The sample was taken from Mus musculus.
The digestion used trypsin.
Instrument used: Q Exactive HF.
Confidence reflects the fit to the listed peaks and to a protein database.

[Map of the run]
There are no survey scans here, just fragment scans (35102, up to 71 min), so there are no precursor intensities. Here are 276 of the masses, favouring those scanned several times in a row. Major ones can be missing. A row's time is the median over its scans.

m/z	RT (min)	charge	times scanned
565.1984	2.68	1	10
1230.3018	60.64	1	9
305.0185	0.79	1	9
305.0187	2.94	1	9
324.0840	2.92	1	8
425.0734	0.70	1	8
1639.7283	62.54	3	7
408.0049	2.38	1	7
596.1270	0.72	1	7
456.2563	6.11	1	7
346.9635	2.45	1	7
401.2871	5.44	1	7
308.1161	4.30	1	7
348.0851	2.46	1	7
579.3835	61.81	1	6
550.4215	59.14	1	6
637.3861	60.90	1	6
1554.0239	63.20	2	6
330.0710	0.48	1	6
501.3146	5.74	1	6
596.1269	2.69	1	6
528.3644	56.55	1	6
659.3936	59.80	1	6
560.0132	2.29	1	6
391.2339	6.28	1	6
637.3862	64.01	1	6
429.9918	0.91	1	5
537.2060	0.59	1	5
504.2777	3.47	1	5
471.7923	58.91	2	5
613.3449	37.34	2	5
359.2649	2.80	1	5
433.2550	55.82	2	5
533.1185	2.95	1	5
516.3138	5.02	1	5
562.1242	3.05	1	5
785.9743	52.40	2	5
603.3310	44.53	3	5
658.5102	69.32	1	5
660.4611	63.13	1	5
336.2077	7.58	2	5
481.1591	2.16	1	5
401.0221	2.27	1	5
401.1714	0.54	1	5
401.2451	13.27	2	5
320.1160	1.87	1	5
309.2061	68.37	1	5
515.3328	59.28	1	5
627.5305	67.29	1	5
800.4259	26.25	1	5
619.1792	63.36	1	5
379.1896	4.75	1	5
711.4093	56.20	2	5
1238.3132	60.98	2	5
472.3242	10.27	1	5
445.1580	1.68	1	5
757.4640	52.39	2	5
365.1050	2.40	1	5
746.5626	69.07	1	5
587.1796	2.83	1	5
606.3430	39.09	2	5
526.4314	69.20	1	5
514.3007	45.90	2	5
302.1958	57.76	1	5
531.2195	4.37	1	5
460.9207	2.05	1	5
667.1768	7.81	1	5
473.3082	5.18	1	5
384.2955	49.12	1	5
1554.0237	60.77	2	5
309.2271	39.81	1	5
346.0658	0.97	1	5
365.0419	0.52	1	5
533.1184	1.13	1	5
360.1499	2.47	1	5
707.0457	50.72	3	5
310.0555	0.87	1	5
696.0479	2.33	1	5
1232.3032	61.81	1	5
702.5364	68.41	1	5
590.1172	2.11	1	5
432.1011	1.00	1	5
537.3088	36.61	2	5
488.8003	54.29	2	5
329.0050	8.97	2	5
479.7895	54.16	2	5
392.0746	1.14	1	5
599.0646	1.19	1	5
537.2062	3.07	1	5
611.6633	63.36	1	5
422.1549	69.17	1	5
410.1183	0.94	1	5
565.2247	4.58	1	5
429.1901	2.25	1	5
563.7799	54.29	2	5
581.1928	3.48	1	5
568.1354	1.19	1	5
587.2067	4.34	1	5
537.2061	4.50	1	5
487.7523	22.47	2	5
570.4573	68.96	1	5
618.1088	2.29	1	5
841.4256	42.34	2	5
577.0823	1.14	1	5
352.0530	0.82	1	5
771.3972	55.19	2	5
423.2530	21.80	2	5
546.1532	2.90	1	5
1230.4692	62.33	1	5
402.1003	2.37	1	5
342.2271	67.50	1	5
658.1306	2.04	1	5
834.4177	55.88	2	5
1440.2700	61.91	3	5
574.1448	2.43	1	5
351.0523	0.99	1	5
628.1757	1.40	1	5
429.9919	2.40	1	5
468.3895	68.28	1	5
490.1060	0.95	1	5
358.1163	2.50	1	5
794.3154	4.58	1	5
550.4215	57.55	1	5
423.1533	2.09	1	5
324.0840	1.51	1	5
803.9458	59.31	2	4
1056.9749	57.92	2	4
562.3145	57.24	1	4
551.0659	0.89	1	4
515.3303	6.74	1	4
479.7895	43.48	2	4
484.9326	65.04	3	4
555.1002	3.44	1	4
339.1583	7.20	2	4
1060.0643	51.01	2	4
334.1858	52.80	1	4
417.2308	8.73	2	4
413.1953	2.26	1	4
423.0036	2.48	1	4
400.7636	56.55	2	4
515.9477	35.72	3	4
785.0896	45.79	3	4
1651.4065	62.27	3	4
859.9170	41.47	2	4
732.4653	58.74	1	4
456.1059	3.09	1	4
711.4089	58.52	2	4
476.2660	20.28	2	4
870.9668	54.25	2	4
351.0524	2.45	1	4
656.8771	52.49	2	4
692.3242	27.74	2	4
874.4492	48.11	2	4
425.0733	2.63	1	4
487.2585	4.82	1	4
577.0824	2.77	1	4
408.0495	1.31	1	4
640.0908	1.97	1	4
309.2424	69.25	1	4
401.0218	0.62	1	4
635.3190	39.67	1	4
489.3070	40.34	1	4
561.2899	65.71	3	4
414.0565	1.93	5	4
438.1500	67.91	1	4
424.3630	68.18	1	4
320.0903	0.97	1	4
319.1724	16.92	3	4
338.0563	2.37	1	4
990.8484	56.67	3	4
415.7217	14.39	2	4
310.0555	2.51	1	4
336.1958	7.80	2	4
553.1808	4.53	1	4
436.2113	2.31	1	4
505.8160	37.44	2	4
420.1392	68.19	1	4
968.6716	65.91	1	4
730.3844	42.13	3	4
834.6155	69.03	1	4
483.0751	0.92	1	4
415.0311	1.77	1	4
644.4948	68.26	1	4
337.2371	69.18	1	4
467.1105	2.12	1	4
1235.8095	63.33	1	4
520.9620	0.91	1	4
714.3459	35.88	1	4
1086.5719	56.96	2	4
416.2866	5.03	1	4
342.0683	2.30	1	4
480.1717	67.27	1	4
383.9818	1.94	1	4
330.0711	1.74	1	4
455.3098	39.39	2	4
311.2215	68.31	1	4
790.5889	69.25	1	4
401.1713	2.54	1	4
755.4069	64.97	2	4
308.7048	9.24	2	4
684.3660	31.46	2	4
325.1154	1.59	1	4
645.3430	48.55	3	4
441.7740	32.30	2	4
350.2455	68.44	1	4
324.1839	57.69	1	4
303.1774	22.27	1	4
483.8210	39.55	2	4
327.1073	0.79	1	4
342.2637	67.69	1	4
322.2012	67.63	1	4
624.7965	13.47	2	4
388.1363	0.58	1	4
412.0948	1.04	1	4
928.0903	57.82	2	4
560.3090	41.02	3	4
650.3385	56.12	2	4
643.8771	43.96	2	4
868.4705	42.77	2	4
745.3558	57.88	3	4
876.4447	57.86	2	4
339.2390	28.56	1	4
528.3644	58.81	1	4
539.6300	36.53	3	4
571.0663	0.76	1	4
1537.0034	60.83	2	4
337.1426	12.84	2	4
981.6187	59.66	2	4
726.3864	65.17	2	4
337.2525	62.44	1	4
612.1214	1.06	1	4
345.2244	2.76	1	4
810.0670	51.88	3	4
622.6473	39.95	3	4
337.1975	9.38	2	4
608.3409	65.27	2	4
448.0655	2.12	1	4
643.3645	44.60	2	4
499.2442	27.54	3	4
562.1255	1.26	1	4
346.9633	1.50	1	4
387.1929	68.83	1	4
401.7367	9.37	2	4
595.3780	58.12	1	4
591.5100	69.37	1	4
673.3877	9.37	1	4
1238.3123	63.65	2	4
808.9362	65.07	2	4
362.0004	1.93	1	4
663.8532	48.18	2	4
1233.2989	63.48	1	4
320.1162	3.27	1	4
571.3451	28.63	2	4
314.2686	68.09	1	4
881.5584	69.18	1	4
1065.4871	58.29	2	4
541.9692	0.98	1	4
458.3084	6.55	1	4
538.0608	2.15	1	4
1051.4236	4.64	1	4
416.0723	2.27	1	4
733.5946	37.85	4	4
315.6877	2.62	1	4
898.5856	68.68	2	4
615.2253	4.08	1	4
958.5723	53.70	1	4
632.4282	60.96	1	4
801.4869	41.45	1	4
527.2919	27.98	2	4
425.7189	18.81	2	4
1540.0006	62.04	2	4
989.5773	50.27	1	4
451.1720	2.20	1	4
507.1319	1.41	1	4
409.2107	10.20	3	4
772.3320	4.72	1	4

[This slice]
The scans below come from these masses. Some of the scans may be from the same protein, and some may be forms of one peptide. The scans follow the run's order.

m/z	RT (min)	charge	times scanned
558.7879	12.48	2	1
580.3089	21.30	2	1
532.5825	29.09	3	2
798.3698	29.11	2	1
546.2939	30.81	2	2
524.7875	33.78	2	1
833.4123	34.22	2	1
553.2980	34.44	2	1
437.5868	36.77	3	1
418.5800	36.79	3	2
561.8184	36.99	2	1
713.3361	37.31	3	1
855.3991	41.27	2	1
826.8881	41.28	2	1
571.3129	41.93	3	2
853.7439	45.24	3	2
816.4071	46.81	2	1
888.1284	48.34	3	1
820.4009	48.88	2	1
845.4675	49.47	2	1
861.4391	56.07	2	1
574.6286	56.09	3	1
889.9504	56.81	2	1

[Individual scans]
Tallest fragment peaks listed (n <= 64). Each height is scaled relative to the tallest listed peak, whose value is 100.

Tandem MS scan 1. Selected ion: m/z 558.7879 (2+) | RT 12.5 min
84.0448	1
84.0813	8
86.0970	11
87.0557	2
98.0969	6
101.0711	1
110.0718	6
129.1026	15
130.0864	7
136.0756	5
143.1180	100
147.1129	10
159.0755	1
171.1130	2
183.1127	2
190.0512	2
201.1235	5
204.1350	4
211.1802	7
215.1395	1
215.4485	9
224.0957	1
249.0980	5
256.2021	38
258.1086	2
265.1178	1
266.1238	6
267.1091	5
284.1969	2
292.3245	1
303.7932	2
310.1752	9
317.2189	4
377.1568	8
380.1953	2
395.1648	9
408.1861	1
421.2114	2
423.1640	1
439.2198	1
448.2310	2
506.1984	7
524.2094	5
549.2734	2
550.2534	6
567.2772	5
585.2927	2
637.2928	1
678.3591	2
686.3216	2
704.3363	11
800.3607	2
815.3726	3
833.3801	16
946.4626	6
Proposed sequence: (cam)-LIEHQEYK
Probability: 0.90
Also possible: none found
Protein: Titin (Ttn, A2ASS6)
Fragment ions:
y1	147.1129
y2	310.1752
y3	439.2198
y4	567.2772
y5	704.3363
y6	833.3801
y7	946.4626
b1	171.1130
b2	284.1969
b5	678.3591
y1-H2O	129.1026
y1-NH3	130.0864
y3-H2O	421.2114
y4-NH3	550.2534
y5-H2O	686.3216
y6-H2O	815.3726
y6-H2O(2+)	408.1861
a1	143.1180
a2	256.2021
int. EH-H2O	249.0980
int. QE	258.1086
int. HQ	266.1238
int. EH	267.1091
int. EHQ-H2O	377.1568
int. IEH	380.1953
int. EHQ	395.1648
int. EHQE	524.2094
imm E-H2O	84.0448
imm K-NH3	84.0813
imm L/I	86.0970
imm Q	101.0711
imm H	110.0718
imm Y	136.0756

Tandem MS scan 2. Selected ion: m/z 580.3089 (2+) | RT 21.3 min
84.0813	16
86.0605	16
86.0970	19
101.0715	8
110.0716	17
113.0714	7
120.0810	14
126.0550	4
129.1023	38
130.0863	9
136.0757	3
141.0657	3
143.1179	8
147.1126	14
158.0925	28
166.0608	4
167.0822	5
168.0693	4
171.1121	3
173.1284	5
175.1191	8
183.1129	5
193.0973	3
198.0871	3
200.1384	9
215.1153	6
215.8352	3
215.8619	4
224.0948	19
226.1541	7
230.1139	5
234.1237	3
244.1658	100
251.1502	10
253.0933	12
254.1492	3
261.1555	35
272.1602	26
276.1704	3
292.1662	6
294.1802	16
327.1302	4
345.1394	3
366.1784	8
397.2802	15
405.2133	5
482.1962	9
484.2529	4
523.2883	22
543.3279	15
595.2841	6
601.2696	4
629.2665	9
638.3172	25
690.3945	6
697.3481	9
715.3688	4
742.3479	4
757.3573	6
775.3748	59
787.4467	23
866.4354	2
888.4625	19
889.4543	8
Proposed sequence: (cam)-TIIHDTQFK
Probability: 0.75
Also possible: none found
Protein: Titin (Ttn, A2ASS6), if the peptide is right
Fragment ions:
y1	147.1126
y2	294.1802
y4	523.2883
y5	638.3172
y6	775.3748
y7	888.4625
b2	272.1602
b7	866.4354
y1-H2O	129.1023
y1-NH3	130.0863
y2-H2O	276.1704
y3-NH3	405.2133
y6-H2O	757.3573
b2-H2O	254.1492
a2	244.1658
int. TQ	230.1139
int. IH	251.1502
int. HD	253.0933
int. DTQ-H2O	327.1302
int. DTQ	345.1394
int. IHD	366.1784
int. HDTQ	482.1962
imm K-NH3	84.0813
imm L/I	86.0970
imm Q	101.0715
imm H	110.0716
imm F	120.0810

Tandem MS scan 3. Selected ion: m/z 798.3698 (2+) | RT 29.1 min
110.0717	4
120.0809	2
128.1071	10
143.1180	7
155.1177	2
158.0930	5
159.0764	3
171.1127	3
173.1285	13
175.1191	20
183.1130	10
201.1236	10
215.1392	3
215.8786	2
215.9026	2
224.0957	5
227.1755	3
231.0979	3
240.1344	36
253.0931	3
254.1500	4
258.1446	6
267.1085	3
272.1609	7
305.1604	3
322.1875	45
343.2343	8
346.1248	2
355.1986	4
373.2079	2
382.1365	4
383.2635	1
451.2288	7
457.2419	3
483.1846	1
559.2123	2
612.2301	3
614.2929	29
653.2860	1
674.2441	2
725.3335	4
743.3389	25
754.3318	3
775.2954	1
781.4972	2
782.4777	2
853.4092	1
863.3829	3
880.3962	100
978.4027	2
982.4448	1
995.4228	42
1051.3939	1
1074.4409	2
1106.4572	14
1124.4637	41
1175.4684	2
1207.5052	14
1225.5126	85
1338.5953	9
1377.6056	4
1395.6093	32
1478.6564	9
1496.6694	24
Proposed sequence: VTGLTEDHEYEFR
Probability: 0.99
Also possible: none found
Protein: Titin (Ttn, A2ASS6)
Fragment ions:
y1	175.1191
y2	322.1875
y3	451.2288
y4	614.2929
y5	743.3389
y6	880.3962
y7	995.4228
y8	1124.4637
y9	1225.5126
y10	1338.5953
y11	1395.6093
y12	1496.6694
b2	201.1236
b3	258.1446
b8	853.4092
b9	982.4448
y1-NH3	158.0930
y2-NH3	305.1604
y7-NH3	978.4027
y8-H2O	1106.4572
y9-H2O	1207.5052
y11-H2O	1377.6056
y12-H2O	1478.6564
b2-H2O	183.1130
b3-H2O	240.1344
a2	173.1285
int. GL-CO	143.1180
int. TG	159.0764
int. GL	171.1127
int. LT	215.1392
int. TE	231.0979
int. DH	253.0931
int. TGL-H2O	254.1500
int. HE	267.1085
int. TGL	272.1609
int. TED	346.1248
int. TGLT	373.2079
int. EDH	382.1365
int. TEDH	483.1846
int. HEYE	559.2123
imm H	110.0717
imm F	120.0809

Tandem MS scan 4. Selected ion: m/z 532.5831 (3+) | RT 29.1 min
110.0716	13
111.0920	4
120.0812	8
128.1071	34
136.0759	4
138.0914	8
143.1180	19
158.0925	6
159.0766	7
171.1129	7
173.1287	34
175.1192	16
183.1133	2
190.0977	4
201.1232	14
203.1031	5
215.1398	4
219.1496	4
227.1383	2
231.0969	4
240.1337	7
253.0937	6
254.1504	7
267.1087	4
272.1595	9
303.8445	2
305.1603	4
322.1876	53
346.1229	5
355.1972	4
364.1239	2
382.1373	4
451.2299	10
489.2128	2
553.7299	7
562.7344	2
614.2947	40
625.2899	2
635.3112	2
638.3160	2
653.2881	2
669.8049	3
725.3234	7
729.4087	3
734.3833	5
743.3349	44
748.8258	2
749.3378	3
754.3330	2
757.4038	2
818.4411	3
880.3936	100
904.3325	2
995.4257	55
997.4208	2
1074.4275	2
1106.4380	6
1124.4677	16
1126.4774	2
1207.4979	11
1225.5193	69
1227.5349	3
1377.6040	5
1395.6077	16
The same neutral mass as scan 3, in a different charge state and at about the same time. Shared peaks include scan 3's y3, y4, y5, y6, y7, y8, y9 and y11.
Proposed sequence: VTGLTEDHEYEFR
Probability: 0.99
Also possible: none found
Protein: Titin (Ttn, A2ASS6)
Fragment ions:
y1	175.1192
y2	322.1876
y3	451.2299
y4	614.2947
y5	743.3349
y6	880.3936
y7	995.4257
y8	1124.4677
y8(2+)	562.7344
y9	1225.5193
y10(2+)	669.8049
y11	1395.6077
y12(2+)	748.8258
b2	201.1232
y1-NH3	158.0925
y2-NH3	305.1603
y5-H2O	725.3234
y7-H2O(2+)	489.2128
y8-H2O	1106.4380
y8-H2O(2+)	553.7299
y9-H2O	1207.4979
y11-H2O	1377.6040
b2-H2O	183.1133
b3-H2O	240.1337
a2	173.1287
int. GL-CO	143.1180
int. TG	159.0766
int. GL	171.1129
int. TE-CO	203.1031
int. LT	215.1398
int. TE	231.0969
int. DH	253.0937
int. TGL-H2O	254.1504
int. HE	267.1087
int. TGL	272.1595
int. TED	346.1229
int. EDH-H2O	364.1239
int. EDH	382.1373
imm H	110.0716
imm F	120.0812
imm Y	136.0759

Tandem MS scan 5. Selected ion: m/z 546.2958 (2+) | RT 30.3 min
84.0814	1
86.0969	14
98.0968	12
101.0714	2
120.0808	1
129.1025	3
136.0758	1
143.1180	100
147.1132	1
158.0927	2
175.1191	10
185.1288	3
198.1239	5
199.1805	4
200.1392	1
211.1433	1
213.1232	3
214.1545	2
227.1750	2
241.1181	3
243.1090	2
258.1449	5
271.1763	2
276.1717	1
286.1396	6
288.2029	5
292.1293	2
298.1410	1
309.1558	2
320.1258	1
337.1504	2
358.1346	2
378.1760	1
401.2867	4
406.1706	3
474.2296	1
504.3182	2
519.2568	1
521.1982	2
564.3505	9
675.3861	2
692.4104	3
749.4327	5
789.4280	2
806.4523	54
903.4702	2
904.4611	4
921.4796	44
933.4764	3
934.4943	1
Proposed sequence: (cam)-IDGGQYILR
Probability: 0.80
Also possible: none found
Protein: Titin (Ttn, A2ASS6), if the peptide is right
Fragment ions:
y1	175.1191
y2	288.2029
y3	401.2867
y4	564.3505
y5	692.4104
y6	749.4327
y7	806.4523
y8	921.4796
b2	286.1396
y1-NH3	158.0927
y2-NH3	271.1763
y5-NH3	675.3861
y7-NH3	789.4280
y8-H2O	903.4702
y8-NH3	904.4611
a1	143.1180
a2	258.1449
int. IL-CO	199.1805
int. IL	227.1750
int. GGQ	243.1090
int. QY	292.1293
int. DGGQ	358.1346
int. GGQY	406.1706
imm L/I	86.0969
imm Q	101.0714
imm Y	136.0758

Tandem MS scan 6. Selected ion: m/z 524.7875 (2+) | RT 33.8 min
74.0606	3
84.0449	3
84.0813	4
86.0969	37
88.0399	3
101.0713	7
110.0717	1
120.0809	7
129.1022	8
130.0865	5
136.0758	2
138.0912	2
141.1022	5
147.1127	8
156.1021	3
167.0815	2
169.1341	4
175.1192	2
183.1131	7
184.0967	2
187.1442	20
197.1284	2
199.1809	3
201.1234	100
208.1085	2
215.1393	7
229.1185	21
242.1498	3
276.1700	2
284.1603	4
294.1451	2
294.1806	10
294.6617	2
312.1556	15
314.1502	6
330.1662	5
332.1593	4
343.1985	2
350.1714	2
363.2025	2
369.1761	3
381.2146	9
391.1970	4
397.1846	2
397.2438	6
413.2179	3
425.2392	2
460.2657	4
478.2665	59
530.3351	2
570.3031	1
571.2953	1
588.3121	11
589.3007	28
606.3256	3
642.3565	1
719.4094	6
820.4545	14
Proposed sequence: DLTIQPSFK
Probability: 0.99
Also possible: none found
Protein: Titin (Ttn, A2ASS6)
Fragment ions:
y1	147.1127
y2	294.1806
y3	381.2146
y4	478.2665
y5	606.3256
y6	719.4094
y7	820.4545
b2	229.1185
b3	330.1662
y1-H2O	129.1022
y1-NH3	130.0865
y2-H2O	276.1700
y3-H2O	363.2025
y5-H2O	588.3121
y5-NH3	589.3007
y5-H2O(2+)	294.6617
b3-H2O	312.1556
b4-H2O	425.2392
a1	88.0399
a2	201.1234
int. LT-CO	187.1442
int. LT-H2O	197.1284
int. LT	215.1393
int. IQ	242.1498
int. PSF-H2O	314.1502
int. PSF	332.1593
int. TIQ	343.1985
imm T	74.0606
imm Q-NH3	84.0449
imm K-NH3	84.0813
imm L/I	86.0969
imm Q	101.0713
imm F	120.0809

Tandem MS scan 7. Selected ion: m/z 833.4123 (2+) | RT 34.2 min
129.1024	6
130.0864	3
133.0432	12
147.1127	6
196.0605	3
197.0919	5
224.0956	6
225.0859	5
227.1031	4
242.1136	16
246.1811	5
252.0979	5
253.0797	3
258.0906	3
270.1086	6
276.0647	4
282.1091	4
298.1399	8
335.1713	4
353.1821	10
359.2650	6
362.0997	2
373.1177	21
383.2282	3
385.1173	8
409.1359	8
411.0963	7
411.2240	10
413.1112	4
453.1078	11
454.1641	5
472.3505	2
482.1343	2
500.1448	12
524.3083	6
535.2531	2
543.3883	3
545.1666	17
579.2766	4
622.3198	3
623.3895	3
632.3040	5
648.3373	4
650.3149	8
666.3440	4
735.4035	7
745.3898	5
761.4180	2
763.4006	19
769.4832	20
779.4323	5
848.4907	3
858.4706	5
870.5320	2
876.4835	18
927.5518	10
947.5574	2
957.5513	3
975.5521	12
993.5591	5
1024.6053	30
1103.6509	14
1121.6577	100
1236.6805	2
Proposed sequence: (cam)-DPC(cam)DPPGTPEAIIVK
Probability: 0.70
Also possible: none found
Protein: Titin (Ttn, A2ASS6), if the peptide is right
Fragment ions:
y1	147.1127
y2	246.1811
y3	359.2650
y4	472.3505
y5	543.3883
y7	769.4832
y8	870.5320
y9	927.5518
y10	1024.6053
y11	1121.6577
y12	1236.6805
b2	270.1086
b4	545.1666
y1-H2O	129.1024
y1-NH3	130.0864
y11-H2O	1103.6509
b2-H2O	252.0979
a2	242.1136
int. PE	227.1031
int. PC(cam)	258.0906
int. C(cam)D	276.0647
int. PEA	298.1399
int. PPGT	353.1821
int. PC(cam)D	373.1177
int. PEAI	411.2240
int. PEAII	524.3083
int. PPGTPE	579.2766
imm C(cam)	133.0432

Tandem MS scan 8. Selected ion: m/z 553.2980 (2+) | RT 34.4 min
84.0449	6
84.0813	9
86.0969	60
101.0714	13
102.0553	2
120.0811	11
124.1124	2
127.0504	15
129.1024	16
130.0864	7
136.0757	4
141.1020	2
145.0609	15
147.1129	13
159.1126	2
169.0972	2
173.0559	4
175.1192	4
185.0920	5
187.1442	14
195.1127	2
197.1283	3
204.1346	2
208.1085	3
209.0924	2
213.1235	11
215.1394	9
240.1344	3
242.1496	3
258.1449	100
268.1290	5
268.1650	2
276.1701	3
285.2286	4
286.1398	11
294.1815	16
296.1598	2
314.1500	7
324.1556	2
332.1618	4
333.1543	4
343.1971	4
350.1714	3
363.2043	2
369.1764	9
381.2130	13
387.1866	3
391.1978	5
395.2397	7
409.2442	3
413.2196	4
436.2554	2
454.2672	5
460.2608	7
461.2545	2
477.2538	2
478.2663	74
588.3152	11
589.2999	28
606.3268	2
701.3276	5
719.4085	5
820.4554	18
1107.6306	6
Against scan 6, this peptide measures about 57.02 Da heavier. The peaks in common include that scan's y1, y2, y3, y4, y5, y6 and y7. Moved by the same mass: scan 6's b2 to 286.1398, b3 to 387.1866.
Proposed sequence: (cam)-DLTIQPSFK
Probability: 0.85
Also possible: none found
Protein: Titin (Ttn, A2ASS6)
Fragment ions:
y1	147.1129
y2	294.1815
y3	381.2130
y4	478.2663
y5	606.3268
y6	719.4085
y7	820.4554
b1	173.0559
b2	286.1398
b3	387.1866
y1-H2O	129.1024
y1-NH3	130.0864
y2-H2O	276.1701
y3-H2O	363.2043
y4-H2O	460.2608
y5-H2O	588.3152
y5-NH3	589.2999
b2-H2O	268.1290
b3-H2O	369.1764
a1	145.0609
a2	258.1449
int. PS	185.0920
int. LT-CO	187.1442
int. LT-H2O	197.1283
int. LT	215.1394
int. IQ	242.1496
int. PSF-H2O	314.1500
int. PSF	332.1618
int. TIQ	343.1971
imm Q-NH3	84.0449
imm K-NH3	84.0813
imm L/I	86.0969
imm Q	101.0714
imm F	120.0811

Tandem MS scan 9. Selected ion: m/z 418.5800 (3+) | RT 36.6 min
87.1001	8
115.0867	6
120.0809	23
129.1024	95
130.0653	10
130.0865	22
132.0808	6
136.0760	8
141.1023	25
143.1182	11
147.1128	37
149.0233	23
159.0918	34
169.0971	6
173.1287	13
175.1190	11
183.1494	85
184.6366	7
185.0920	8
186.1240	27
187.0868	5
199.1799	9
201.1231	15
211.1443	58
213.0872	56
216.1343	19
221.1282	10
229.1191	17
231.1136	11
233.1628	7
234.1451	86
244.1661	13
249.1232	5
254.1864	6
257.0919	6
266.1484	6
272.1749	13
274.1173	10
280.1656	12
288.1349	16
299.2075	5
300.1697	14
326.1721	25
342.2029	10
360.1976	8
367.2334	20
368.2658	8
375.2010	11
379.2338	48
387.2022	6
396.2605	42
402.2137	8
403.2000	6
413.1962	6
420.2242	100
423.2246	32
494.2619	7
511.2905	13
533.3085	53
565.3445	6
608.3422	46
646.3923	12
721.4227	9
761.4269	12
Proposed sequence: GKPIPDIIWSK
Probability: 0.99
Also possible: none found
Protein: Titin (Ttn, A2ASS6)
Fragment ions:
y1	147.1128
y2	234.1451
y3	420.2242
y4	533.3085
y5	646.3923
y6	761.4269
b2	186.1240
b4	396.2605
b6	608.3422
b7	721.4227
y1-H2O	129.1024
y1-NH3	130.0865
y2-H2O	216.1343
y3-H2O	402.2137
y3-NH3	403.2000
b2-NH3	169.0971
b3-NH3	266.1484
b4-NH3	379.2338
a4	368.2658
int. PI-CO	183.1494
int. PD-CO	185.0920
int. DI-CO	201.1231
int. PI	211.1443
int. PD	213.0872
int. DI	229.1191
int. IW-CO	272.1749
int. WS	274.1173
int. IW	300.1697
int. IPD	326.1721
int. DII	342.2029
int. IWS	387.2022
int. PIPD	423.2246
imm W	159.0918

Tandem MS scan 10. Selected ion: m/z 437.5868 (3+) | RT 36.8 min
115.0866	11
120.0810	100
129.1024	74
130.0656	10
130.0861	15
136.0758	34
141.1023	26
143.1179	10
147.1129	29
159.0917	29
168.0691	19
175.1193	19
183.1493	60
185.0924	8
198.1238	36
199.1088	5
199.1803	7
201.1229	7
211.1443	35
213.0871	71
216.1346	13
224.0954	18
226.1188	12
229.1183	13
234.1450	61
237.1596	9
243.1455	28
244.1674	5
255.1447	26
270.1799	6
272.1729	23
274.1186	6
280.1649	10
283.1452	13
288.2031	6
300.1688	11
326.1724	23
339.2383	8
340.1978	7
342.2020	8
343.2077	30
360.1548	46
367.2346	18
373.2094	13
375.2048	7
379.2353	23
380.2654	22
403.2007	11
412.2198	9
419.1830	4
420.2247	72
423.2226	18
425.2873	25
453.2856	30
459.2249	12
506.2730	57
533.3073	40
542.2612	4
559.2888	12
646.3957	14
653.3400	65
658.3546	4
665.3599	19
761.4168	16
Against scan 9, the neutral mass is about 57.02 Da heavier. Shared peaks include that scan's y1, y2, y3, y4, y5 and y6. Moved by the same mass: scan 9's b2 to 243.1455, b4 to 453.2856, b6 to 665.3599.
Proposed sequence: (cam)-GKPIPDIIWSK
Probability: 0.70
Also possible: none found
Protein: Titin (Ttn, A2ASS6), if the peptide is right
Fragment ions:
y1	147.1129
y2	234.1450
y3	420.2247
y4	533.3073
y5	646.3957
y6	761.4168
b2	243.1455
b3	340.1978
b4	453.2856
b6	665.3599
y1-H2O	129.1024
y1-NH3	130.0861
y2-H2O	216.1346
y3-NH3	403.2007
b2-NH3	226.1188
a4	425.2873
int. IPD	326.1724
int. KPI	339.2383
int. DII	342.2020
int. PIPD	423.2226
imm W	159.0917

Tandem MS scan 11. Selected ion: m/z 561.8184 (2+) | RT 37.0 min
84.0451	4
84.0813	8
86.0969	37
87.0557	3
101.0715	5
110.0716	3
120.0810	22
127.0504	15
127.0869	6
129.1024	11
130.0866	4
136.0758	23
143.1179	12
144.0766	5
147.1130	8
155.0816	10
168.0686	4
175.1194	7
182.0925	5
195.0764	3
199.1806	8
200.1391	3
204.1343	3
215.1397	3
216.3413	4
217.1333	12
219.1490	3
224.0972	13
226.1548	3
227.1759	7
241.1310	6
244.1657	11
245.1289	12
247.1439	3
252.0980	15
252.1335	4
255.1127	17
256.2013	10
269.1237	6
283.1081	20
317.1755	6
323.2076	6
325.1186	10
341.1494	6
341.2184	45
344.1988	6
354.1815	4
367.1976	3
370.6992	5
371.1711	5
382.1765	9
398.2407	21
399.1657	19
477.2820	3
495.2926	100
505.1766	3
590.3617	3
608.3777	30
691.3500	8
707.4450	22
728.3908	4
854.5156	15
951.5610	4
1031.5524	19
Proposed sequence: (cam)-NPFVLPGPPK
Probability: 0.80
Also possible: none found
Protein: Titin (Ttn, A2ASS6), if the peptide is right
Fragment ions:
y1	147.1130
y2	244.1657
y3	341.2184
y4	398.2407
y5	495.2926
y6	608.3777
y7	707.4450
y8	854.5156
y9	951.5610
b2	269.1237
y1-H2O	129.1024
y1-NH3	130.0866
y2-H2O	226.1548
y3-H2O	323.2076
b2-NH3	252.0980
b3-NH3	399.1657
a1	144.0766
a2	241.1310
int. PG-CO	127.0869
int. PG	155.0816
int. PF-CO	217.1333
int. FV-CO	219.1490
int. PF	245.1289
int. FV	247.1439
int. PGP	252.1335
int. PFV	344.1988
imm K-NH3	84.0813
imm L/I	86.0969
imm N	87.0557
imm F	120.0810

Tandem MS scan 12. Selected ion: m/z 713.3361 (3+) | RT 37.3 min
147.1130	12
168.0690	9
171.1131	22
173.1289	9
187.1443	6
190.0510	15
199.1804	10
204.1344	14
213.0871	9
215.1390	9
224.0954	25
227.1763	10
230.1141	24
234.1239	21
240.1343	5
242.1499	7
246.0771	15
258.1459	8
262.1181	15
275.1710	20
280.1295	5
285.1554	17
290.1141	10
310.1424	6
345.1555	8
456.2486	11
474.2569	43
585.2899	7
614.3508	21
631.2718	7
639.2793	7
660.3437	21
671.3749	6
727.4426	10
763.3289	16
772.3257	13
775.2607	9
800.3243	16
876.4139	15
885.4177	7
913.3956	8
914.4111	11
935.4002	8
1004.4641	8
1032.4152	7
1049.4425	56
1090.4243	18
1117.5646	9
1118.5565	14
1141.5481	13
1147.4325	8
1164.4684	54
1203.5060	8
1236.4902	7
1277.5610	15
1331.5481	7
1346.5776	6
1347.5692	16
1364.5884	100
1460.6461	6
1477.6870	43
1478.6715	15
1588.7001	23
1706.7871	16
Proposed sequence: GINFTQLSIDNC(cam)DRNDAGK
Probability: 0.99
Also possible: none found
Protein: Titin (Ttn, A2ASS6)
Fragment ions:
y1	147.1130
y2	204.1344
y3	275.1710
y6	660.3437
y8	935.4002
y9	1049.4425
y10	1164.4684
y11	1277.5610
y11(2+)	639.2793
y12	1364.5884
y13	1477.6870
y15	1706.7871
b2	171.1131
b3	285.1554
b13	1478.6715
y3-NH3	258.1459
y9-NH3	1032.4152
y10-NH3	1147.4325
y12-NH3	1347.5692
y14-NH3	1588.7001
b13-H2O	1460.6461
int. TQ	230.1141
int. NF-CO	234.1239
int. QL	242.1499
int. NF	262.1181

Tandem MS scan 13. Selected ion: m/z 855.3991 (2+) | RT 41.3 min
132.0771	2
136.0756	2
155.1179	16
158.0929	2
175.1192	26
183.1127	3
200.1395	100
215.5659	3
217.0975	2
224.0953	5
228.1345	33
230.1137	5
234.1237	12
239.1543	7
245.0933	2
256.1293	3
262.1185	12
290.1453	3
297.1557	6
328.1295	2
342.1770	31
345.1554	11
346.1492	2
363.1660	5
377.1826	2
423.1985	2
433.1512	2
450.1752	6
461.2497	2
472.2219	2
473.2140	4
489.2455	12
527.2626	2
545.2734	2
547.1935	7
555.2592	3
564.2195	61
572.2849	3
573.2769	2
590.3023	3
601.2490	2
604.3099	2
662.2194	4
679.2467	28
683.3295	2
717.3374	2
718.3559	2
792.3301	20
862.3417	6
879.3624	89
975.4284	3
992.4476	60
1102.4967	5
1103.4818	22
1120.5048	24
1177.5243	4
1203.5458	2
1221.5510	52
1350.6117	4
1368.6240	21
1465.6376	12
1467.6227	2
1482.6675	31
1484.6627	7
Proposed sequence: (cam)-GINFTQLSIDNC(cam)DR
Probability: 0.65
Also possible: none found
Protein: Titin (Ttn, A2ASS6), if the peptide is right
Fragment ions:
y1	175.1192
y2	290.1453
y3	450.1752
y4	564.2195
y5	679.2467
y6	792.3301
y7	879.3624
y8	992.4476
y9	1120.5048
y10	1221.5510
y11	1368.6240
y12	1482.6675
b2	228.1345
b3	342.1770
b4	489.2455
b6	718.3559
y1-NH3	158.0929
y3-NH3	433.1512
y4-NH3	547.1935
y5-NH3	662.2194
y7-NH3	862.3417
y8-NH3	975.4284
y9-H2O	1102.4967
y9-NH3	1103.4818
y10-H2O	1203.5458
y11-H2O	1350.6117
y12-NH3	1465.6376
b4-NH3	472.2219
b5-H2O	572.2849
a2	200.1395
a4	461.2497
int. TQ	230.1137
int. NF-CO	234.1237
int. NF	262.1185
int. NFT-H2O	345.1554
int. NFT	363.1660
int. FTQ	377.1826

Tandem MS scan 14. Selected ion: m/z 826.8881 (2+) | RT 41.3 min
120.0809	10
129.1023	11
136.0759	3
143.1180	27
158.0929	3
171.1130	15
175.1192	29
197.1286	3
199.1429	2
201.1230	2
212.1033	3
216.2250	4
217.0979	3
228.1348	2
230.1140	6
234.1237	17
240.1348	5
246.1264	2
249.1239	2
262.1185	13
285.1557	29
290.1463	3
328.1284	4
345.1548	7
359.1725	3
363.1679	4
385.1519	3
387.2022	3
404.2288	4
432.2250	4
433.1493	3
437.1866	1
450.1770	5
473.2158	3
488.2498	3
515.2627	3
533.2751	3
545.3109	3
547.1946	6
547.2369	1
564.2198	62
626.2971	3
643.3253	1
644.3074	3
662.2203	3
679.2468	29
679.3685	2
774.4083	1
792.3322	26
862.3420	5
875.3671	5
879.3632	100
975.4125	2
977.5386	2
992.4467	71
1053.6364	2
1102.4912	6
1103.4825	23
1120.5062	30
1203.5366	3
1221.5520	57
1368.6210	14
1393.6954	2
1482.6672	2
Compared with scan 12, this peptide measures about 485.22 Da lighter. Recurring here: scan 12's b2 and b3. Shifted by that mass: that scan's y6 to 175.1192 (y1 here), y8 to 450.1770 (y3 here), y9 to 564.2198 (y4 here), y10 to 679.2468 (y5 here), y11 to 792.3322 (y6 here).
Proposed sequence: GINFTQLSIDNC(cam)DR
Probability: 0.99
Also possible: none found
Protein: Titin (Ttn, A2ASS6)
Fragment ions:
y1	175.1192
y2	290.1463
y3	450.1770
y4	564.2198
y5	679.2468
y6	792.3322
y7	879.3632
y8	992.4467
y9	1120.5062
y10	1221.5520
y11	1368.6210
y12	1482.6672
b2	171.1130
b3	285.1557
b4	432.2250
b5	533.2751
b7	774.4083
y1-NH3	158.0929
y3-NH3	433.1493
y4-NH3	547.1946
y5-NH3	662.2203
y7-NH3	862.3420
y8-NH3	975.4125
y9-H2O	1102.4912
y9-NH3	1103.4825
y10-H2O	1203.5366
b5-H2O	515.2627
b6-H2O	643.3253
b6-NH3	644.3074
a2	143.1180
a4	404.2288
int. LS	201.1230
int. TQ-H2O	212.1033
int. IN	228.1348
int. TQ	230.1140
int. NF-CO	234.1237
int. FT	249.1239
int. NF	262.1185
int. NFT-H2O	345.1548
int. NFT	363.1679
imm F	120.0809

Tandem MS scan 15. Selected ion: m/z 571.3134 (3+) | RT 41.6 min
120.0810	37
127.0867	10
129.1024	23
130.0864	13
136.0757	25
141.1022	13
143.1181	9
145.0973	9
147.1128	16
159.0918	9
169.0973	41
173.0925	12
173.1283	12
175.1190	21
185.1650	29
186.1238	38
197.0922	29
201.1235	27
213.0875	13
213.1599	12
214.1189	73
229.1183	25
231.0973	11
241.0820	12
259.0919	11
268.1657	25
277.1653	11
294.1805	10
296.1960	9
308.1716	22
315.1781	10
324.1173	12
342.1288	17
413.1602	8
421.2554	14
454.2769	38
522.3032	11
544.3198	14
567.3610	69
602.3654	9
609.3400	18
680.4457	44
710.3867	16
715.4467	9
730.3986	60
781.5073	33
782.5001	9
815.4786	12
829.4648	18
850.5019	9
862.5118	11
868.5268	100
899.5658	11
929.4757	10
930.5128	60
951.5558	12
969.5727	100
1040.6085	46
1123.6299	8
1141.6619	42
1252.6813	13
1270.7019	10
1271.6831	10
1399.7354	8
Proposed sequence: VNVEETATSTILH(cam)IK
Probability: 0.75
Also possible: none found
Protein: Titin (Ttn, A2ASS6), if the peptide is right
Fragment ions:
y1	147.1128
y3	454.2769
y4	567.3610
y5	680.4457
y7	868.5268
y8	969.5727
y9	1040.6085
y10	1141.6619
y11	1270.7019
y12	1399.7354
b2	214.1189
y1-H2O	129.1024
y1-NH3	130.0864
y8-H2O	951.5558
y11-H2O	1252.6813
b2-NH3	197.0922
a2	186.1238
int. TA-CO	145.0973
int. TA	173.0925
int. VE-CO	201.1235
int. ET-H2O	213.0875
int. VE	229.1183
int. ET	231.0973
int. EE-H2O	241.0820
int. EE	259.0919
int. LH(cam)	308.1716
int. ILH(cam)	421.2554
int. TILH(cam)	522.3032

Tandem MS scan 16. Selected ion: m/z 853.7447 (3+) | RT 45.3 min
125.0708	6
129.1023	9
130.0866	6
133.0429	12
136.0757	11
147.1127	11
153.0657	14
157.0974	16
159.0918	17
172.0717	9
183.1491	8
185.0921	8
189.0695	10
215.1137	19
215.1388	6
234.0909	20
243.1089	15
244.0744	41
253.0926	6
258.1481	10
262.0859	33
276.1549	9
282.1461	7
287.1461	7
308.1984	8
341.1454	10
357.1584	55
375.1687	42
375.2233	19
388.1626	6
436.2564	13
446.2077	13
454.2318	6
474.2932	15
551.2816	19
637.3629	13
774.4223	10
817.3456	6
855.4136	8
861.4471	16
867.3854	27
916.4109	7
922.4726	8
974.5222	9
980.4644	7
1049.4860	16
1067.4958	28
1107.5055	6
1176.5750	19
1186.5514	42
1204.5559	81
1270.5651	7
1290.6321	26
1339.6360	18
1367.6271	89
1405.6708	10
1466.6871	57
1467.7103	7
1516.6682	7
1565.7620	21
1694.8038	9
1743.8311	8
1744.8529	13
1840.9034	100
Proposed sequence: C(cam)TLAWSPPLQDGGSDISHYVVEK
Probability: 0.99
Also possible: none found
Protein: Titin (Ttn, A2ASS6)
Fragment ions:
y1	147.1127
y2	276.1549
y3	375.2233
y4	474.2932
y5	637.3629
y6	774.4223
y7	861.4471
y8	974.5222
y10	1176.5750
y12	1290.6321
y13	1405.6708
y16	1743.8311
y17	1840.9034
b2	262.0859
b3	375.1687
b4	446.2077
y1-H2O	129.1023
y1-NH3	130.0866
y2-H2O	258.1481
b2-H2O	244.0744
b3-H2O	357.1584
a1	133.0429
a2	234.0909
int. SP-CO	157.0974
int. SP	185.0921
int. TL	215.1388
int. SPP	282.1461
int. PPL	308.1984
int. SHY	388.1626
int. PPLQ	436.2564
int. PLQD	454.2318
int. PPLQD	551.2816
imm Y	136.0757
imm W	159.0918

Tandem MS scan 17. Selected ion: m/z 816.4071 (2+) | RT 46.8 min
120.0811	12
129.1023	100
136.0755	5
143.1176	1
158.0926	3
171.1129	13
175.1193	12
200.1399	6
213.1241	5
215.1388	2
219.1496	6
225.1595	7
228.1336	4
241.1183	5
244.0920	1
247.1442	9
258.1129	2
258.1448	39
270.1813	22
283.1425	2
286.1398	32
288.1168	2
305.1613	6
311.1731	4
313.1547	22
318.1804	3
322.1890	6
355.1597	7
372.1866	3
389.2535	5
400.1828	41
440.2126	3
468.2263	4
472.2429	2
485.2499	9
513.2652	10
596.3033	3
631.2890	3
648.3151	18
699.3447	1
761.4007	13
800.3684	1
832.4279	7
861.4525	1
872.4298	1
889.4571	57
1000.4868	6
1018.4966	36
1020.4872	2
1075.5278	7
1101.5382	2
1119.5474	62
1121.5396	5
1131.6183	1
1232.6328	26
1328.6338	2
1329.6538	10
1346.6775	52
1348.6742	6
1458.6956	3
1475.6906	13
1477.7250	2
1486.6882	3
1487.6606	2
Proposed sequence: (cam)-VENLTEGAIYYFR
Probability: 0.70
Also possible: none found
Protein: Titin (Ttn, A2ASS6), if the peptide is right
Fragment ions:
y1	175.1193
y2	322.1890
y3	485.2499
y4	648.3151
y5	761.4007
y6	832.4279
y7	889.4571
y8	1018.4966
y9	1119.5474
y10	1232.6328
y11	1346.6775
b2	286.1398
b3	400.1828
b4	513.2652
b7	800.3684
y1-NH3	158.0926
y2-NH3	305.1613
y3-NH3	468.2263
y4-NH3	631.2890
y7-NH3	872.4298
y8-H2O	1000.4868
y9-H2O	1101.5382
y11-NH3	1329.6538
y12-NH3	1458.6956
b5-H2O	596.3033
a1	129.1023
a2	258.1448
a3	372.1866
int. NL-CO	200.1399
int. LT	215.1388
int. NL	228.1336
int. EN	244.0920
int. TEG	288.1168
imm F	120.0811
imm Y	136.0755

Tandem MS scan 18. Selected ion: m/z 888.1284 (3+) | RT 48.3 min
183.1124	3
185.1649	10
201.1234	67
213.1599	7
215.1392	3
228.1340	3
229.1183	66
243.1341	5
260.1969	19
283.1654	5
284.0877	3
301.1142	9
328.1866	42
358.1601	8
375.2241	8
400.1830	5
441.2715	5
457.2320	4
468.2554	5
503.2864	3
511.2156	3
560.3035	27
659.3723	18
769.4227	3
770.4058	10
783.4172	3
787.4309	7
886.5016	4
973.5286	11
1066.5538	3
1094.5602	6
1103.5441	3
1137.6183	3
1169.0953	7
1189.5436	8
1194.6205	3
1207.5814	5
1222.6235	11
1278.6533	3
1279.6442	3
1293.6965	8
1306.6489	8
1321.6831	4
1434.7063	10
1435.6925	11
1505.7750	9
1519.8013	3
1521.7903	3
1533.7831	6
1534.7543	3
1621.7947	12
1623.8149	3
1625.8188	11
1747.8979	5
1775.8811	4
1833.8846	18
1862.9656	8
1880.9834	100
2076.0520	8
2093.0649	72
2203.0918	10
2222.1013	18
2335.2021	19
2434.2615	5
Proposed sequence: DLVIEPDVRPAFSSYSVQVGQDLK
Probability: 0.99
Also possible: none found
Protein: Titin (Ttn, A2ASS6)
Fragment ions:
y2	260.1969
y3	375.2241
y4	503.2864
y5	560.3035
y6	659.3723
y7	787.4309
y8	886.5016
y9	973.5286
y15	1625.8188
y17	1880.9834
y19	2093.0649
y20	2222.1013
y21	2335.2021
y22	2434.2615
b2	229.1183
b3	328.1866
b4	441.2715
y7-H2O	769.4227
y7-NH3	770.4058
y17-H2O	1862.9656
y19-NH3	2076.0520
a2	201.1234
int. LV-CO	185.1649
int. LV	213.1599
int. IE-CO	215.1392
int. VQ	228.1340
int. IE	243.1341
int. GQD	301.1142
int. VGQD	400.1830
int. PDVR	468.2554

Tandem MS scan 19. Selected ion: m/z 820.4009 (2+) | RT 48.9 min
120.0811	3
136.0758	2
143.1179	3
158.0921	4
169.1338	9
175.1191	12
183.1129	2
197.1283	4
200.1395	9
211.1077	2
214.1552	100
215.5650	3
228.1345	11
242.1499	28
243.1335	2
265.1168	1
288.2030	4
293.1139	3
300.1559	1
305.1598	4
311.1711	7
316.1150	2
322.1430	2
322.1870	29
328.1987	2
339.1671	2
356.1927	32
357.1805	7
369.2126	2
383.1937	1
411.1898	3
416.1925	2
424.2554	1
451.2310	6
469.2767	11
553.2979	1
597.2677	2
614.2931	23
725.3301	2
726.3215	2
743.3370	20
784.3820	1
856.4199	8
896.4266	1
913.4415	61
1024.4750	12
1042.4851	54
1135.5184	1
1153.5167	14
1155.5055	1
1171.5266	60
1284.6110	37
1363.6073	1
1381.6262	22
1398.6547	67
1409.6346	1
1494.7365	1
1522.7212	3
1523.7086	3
Proposed sequence: (cam)-ALNLEEGIEYEFR
Probability: 0.70
Also possible: none found
Protein: Titin (Ttn, A2ASS6), if the peptide is right
Fragment ions:
y1	175.1191
y2	322.1870
y3	451.2310
y4	614.2931
y5	743.3370
y6	856.4199
y7	913.4415
y8	1042.4851
y9	1171.5266
y10	1284.6110
y11	1398.6547
b2	242.1499
b3	356.1927
b4	469.2767
b7	784.3820
y1-NH3	158.0921
y2-NH3	305.1598
y4-NH3	597.2677
y5-H2O	725.3301
y8-H2O	1024.4750
y9-H2O	1153.5167
y11-NH3	1381.6262
b3-NH3	339.1671
a2	214.1552
a3	328.1987
int. LN-CO	200.1395
int. LN	228.1345
int. LE	243.1335
int. EY-CO	265.1168
int. EY	293.1139
int. EGI	300.1559
int. EEG	316.1150
imm F	120.0811
imm Y	136.0758

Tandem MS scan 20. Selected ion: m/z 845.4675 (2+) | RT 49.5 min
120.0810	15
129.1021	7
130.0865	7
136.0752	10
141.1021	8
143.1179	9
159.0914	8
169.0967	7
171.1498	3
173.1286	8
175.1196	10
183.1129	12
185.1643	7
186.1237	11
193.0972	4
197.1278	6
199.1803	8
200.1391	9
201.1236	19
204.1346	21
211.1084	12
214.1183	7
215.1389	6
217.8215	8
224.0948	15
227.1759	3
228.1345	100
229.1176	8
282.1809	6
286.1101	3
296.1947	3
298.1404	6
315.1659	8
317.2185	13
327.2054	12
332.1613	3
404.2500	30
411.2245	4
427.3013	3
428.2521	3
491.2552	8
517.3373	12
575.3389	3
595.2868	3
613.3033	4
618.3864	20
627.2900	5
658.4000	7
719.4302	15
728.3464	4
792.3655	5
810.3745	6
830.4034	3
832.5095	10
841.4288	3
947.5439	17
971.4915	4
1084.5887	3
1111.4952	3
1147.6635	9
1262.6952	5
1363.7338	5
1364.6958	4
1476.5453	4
Proposed sequence: not identified

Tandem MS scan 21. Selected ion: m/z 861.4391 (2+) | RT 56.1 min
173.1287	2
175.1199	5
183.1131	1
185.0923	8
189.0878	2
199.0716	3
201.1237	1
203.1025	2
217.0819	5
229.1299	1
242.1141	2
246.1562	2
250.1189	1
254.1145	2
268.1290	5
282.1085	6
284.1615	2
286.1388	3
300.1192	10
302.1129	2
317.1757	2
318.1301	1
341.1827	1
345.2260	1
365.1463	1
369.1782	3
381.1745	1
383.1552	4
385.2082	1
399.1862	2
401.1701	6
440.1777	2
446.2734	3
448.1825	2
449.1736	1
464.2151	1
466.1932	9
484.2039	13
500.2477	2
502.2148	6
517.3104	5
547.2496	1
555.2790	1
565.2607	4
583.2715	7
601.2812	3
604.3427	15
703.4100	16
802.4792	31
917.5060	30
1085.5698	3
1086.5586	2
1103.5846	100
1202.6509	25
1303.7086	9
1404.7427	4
Proposed sequence: DTTTTVWDVVSATVAR
Probability: 0.99
Also possible: none found
Protein: Titin (Ttn, A2ASS6)
Fragment ions:
y1	175.1199
y2	246.1562
y3	345.2260
y4	446.2734
y5	517.3104
y6	604.3427
y7	703.4100
y8	802.4792
y9	917.5060
y10	1103.5846
y11	1202.6509
y12	1303.7086
y13	1404.7427
b2	217.0819
b3	318.1301
y2-NH3	229.1299
y10-H2O	1085.5698
y10-NH3	1086.5586
b2-H2O	199.0716
b3-H2O	300.1192
b4-H2O	401.1701
b5-H2O	502.2148
b6-H2O	601.2812
a2	189.0878
int. TV-CO	173.1287
int. TV-H2O	183.1131
int. TT-H2O	185.0923
int. TV	201.1237
int. TT	203.1025
int. WD	302.1129
int. VWDV	500.2477

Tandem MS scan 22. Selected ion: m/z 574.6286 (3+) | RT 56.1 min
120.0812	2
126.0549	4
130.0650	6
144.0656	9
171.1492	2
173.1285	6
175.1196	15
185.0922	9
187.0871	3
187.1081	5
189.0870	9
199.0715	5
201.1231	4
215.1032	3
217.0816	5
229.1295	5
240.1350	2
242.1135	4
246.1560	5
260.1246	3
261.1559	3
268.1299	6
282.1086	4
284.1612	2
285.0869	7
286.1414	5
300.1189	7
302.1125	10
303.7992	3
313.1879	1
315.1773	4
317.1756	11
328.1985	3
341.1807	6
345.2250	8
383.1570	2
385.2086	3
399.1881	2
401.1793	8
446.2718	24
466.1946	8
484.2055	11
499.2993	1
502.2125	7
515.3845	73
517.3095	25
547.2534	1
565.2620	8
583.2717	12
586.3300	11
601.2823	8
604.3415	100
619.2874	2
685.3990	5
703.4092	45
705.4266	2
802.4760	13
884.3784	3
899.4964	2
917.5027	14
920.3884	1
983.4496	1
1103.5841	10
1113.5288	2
The same neutral mass as scan 21, in a different charge state and at about the same time. Recurring here: scan 21's y3, y4, y5, y6, y7, y8, y9 and y10.
Proposed sequence: DTTTTVWDVVSATVAR
Probability: 0.99
Also possible: none found
Protein: Titin (Ttn, A2ASS6)
Fragment ions:
y1	175.1196
y2	246.1560
y3	345.2250
y4	446.2718
y5	517.3095
y6	604.3415
y7	703.4092
y8	802.4760
y9	917.5027
y10	1103.5841
b2	217.0816
b6	619.2874
y2-NH3	229.1295
y3-NH3	328.1985
y5-H2O	499.2993
y6-H2O	586.3300
y7-H2O	685.3990
y9-H2O	899.4964
b2-H2O	199.0715
b3-H2O	300.1189
b5-H2O	502.2125
b6-H2O	601.2823
a2	189.0870
int. TV-CO	173.1285
int. VS	187.1081
int. TV	201.1231
int. DV	215.1032
int. SAT-H2O	242.1135
int. SAT	260.1246
int. WD	302.1125
int. VWD	401.1793

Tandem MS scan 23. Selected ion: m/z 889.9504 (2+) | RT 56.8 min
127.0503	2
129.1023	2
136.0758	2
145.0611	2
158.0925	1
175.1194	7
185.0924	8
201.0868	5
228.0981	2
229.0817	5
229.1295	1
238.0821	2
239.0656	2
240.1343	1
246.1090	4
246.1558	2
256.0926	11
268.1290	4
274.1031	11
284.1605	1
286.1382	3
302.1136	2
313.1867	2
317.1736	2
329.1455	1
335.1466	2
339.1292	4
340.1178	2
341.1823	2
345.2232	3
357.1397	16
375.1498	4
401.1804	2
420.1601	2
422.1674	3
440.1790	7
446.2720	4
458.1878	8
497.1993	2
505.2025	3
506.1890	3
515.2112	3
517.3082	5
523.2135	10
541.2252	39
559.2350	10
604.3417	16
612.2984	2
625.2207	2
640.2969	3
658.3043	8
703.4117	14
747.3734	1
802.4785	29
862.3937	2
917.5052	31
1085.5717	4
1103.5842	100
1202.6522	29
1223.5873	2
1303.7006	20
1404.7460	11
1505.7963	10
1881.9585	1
Against scan 22, the neutral mass is about 57.02 Da heavier. The peaks in common include that scan's y3, y4, y5, y6, y7, y8, y9 and y10. Shifted by that mass: scan 22's b2 to 274.1031.
Proposed sequence: (cam)-DTTTTVWDVVSATVAR
Probability: 0.70
Also possible: none found
Protein: Titin (Ttn, A2ASS6), if the peptide is right
Fragment ions:
y1	175.1194
y2	246.1558
y3	345.2232
y4	446.2720
y5	517.3082
y6	604.3417
y7	703.4117
y8	802.4785
y9	917.5052
y10	1103.5842
y11	1202.6522
y12	1303.7006
y13	1404.7460
y14	1505.7963
b2	274.1031
b3	375.1498
b7	862.3937
y1-NH3	158.0925
y2-NH3	229.1295
y10-H2O	1085.5717
b2-H2O	256.0926
b3-H2O	357.1397
b4-H2O	458.1878
b5-H2O	559.2350
b6-H2O	658.3043
a1	145.0611
a2	246.1090
int. WD	302.1136
int. VWD	401.1804

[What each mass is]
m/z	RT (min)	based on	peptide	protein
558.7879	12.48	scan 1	(cam)-LIEHQEYK	Ttn
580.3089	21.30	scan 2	(cam)-TIIHDTQFK (uncertain)	Ttn, if the peptide is right
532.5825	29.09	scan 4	VTGLTEDHEYEFR	Ttn
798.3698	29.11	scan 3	VTGLTEDHEYEFR	Ttn
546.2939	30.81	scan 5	(cam)-IDGGQYILR (uncertain)	Ttn, if the peptide is right
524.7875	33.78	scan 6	DLTIQPSFK	Ttn
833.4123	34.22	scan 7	(cam)-DPC(cam)DPPGTPEAIIVK (uncertain)	Ttn, if the peptide is right
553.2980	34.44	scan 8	(cam)-DLTIQPSFK	Ttn
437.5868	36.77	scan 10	(cam)-GKPIPDIIWSK (uncertain)	Ttn, if the peptide is right
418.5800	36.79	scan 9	GKPIPDIIWSK	Ttn
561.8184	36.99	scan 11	(cam)-NPFVLPGPPK (uncertain)	Ttn, if the peptide is right
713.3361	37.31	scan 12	GINFTQLSIDNC(cam)DRNDAGK	Ttn
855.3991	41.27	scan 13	(cam)-GINFTQLSIDNC(cam)DR (uncertain)	Ttn, if the peptide is right
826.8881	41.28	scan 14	GINFTQLSIDNC(cam)DR	Ttn
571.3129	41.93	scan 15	VNVEETATSTILH(cam)IK (uncertain)	Ttn, if the peptide is right
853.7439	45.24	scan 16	C(cam)TLAWSPPLQDGGSDISHYVVEK	Ttn
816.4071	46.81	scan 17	(cam)-VENLTEGAIYYFR (uncertain)	Ttn, if the peptide is right
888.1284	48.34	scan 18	DLVIEPDVRPAFSSYSVQVGQDLK	Ttn
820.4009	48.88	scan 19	(cam)-ALNLEEGIEYEFR (uncertain)	Ttn, if the peptide is right
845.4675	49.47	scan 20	no label	-
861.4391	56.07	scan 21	DTTTTVWDVVSATVAR	Ttn
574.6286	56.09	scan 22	DTTTTVWDVVSATVAR	Ttn
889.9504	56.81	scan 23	(cam)-DTTTTVWDVVSATVAR (uncertain)	Ttn, if the peptide is right

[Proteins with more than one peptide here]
- Scans 1, 3, 4, 6, 8, 9, 12, 14, 16, 18, 21 and 22: 9 peptides of Titin (Ttn, A2ASS6). These scans cover residues 25014-25037, 25153-25168, 25525-25547, 25669-25681, 25774-25781, 25863-25881, 26096-26104 and 26522-26532 of its 35213 residues. Scans 2, 5, 7, 10, 11, 13, 15, 17, 19 and 23 may belong here too.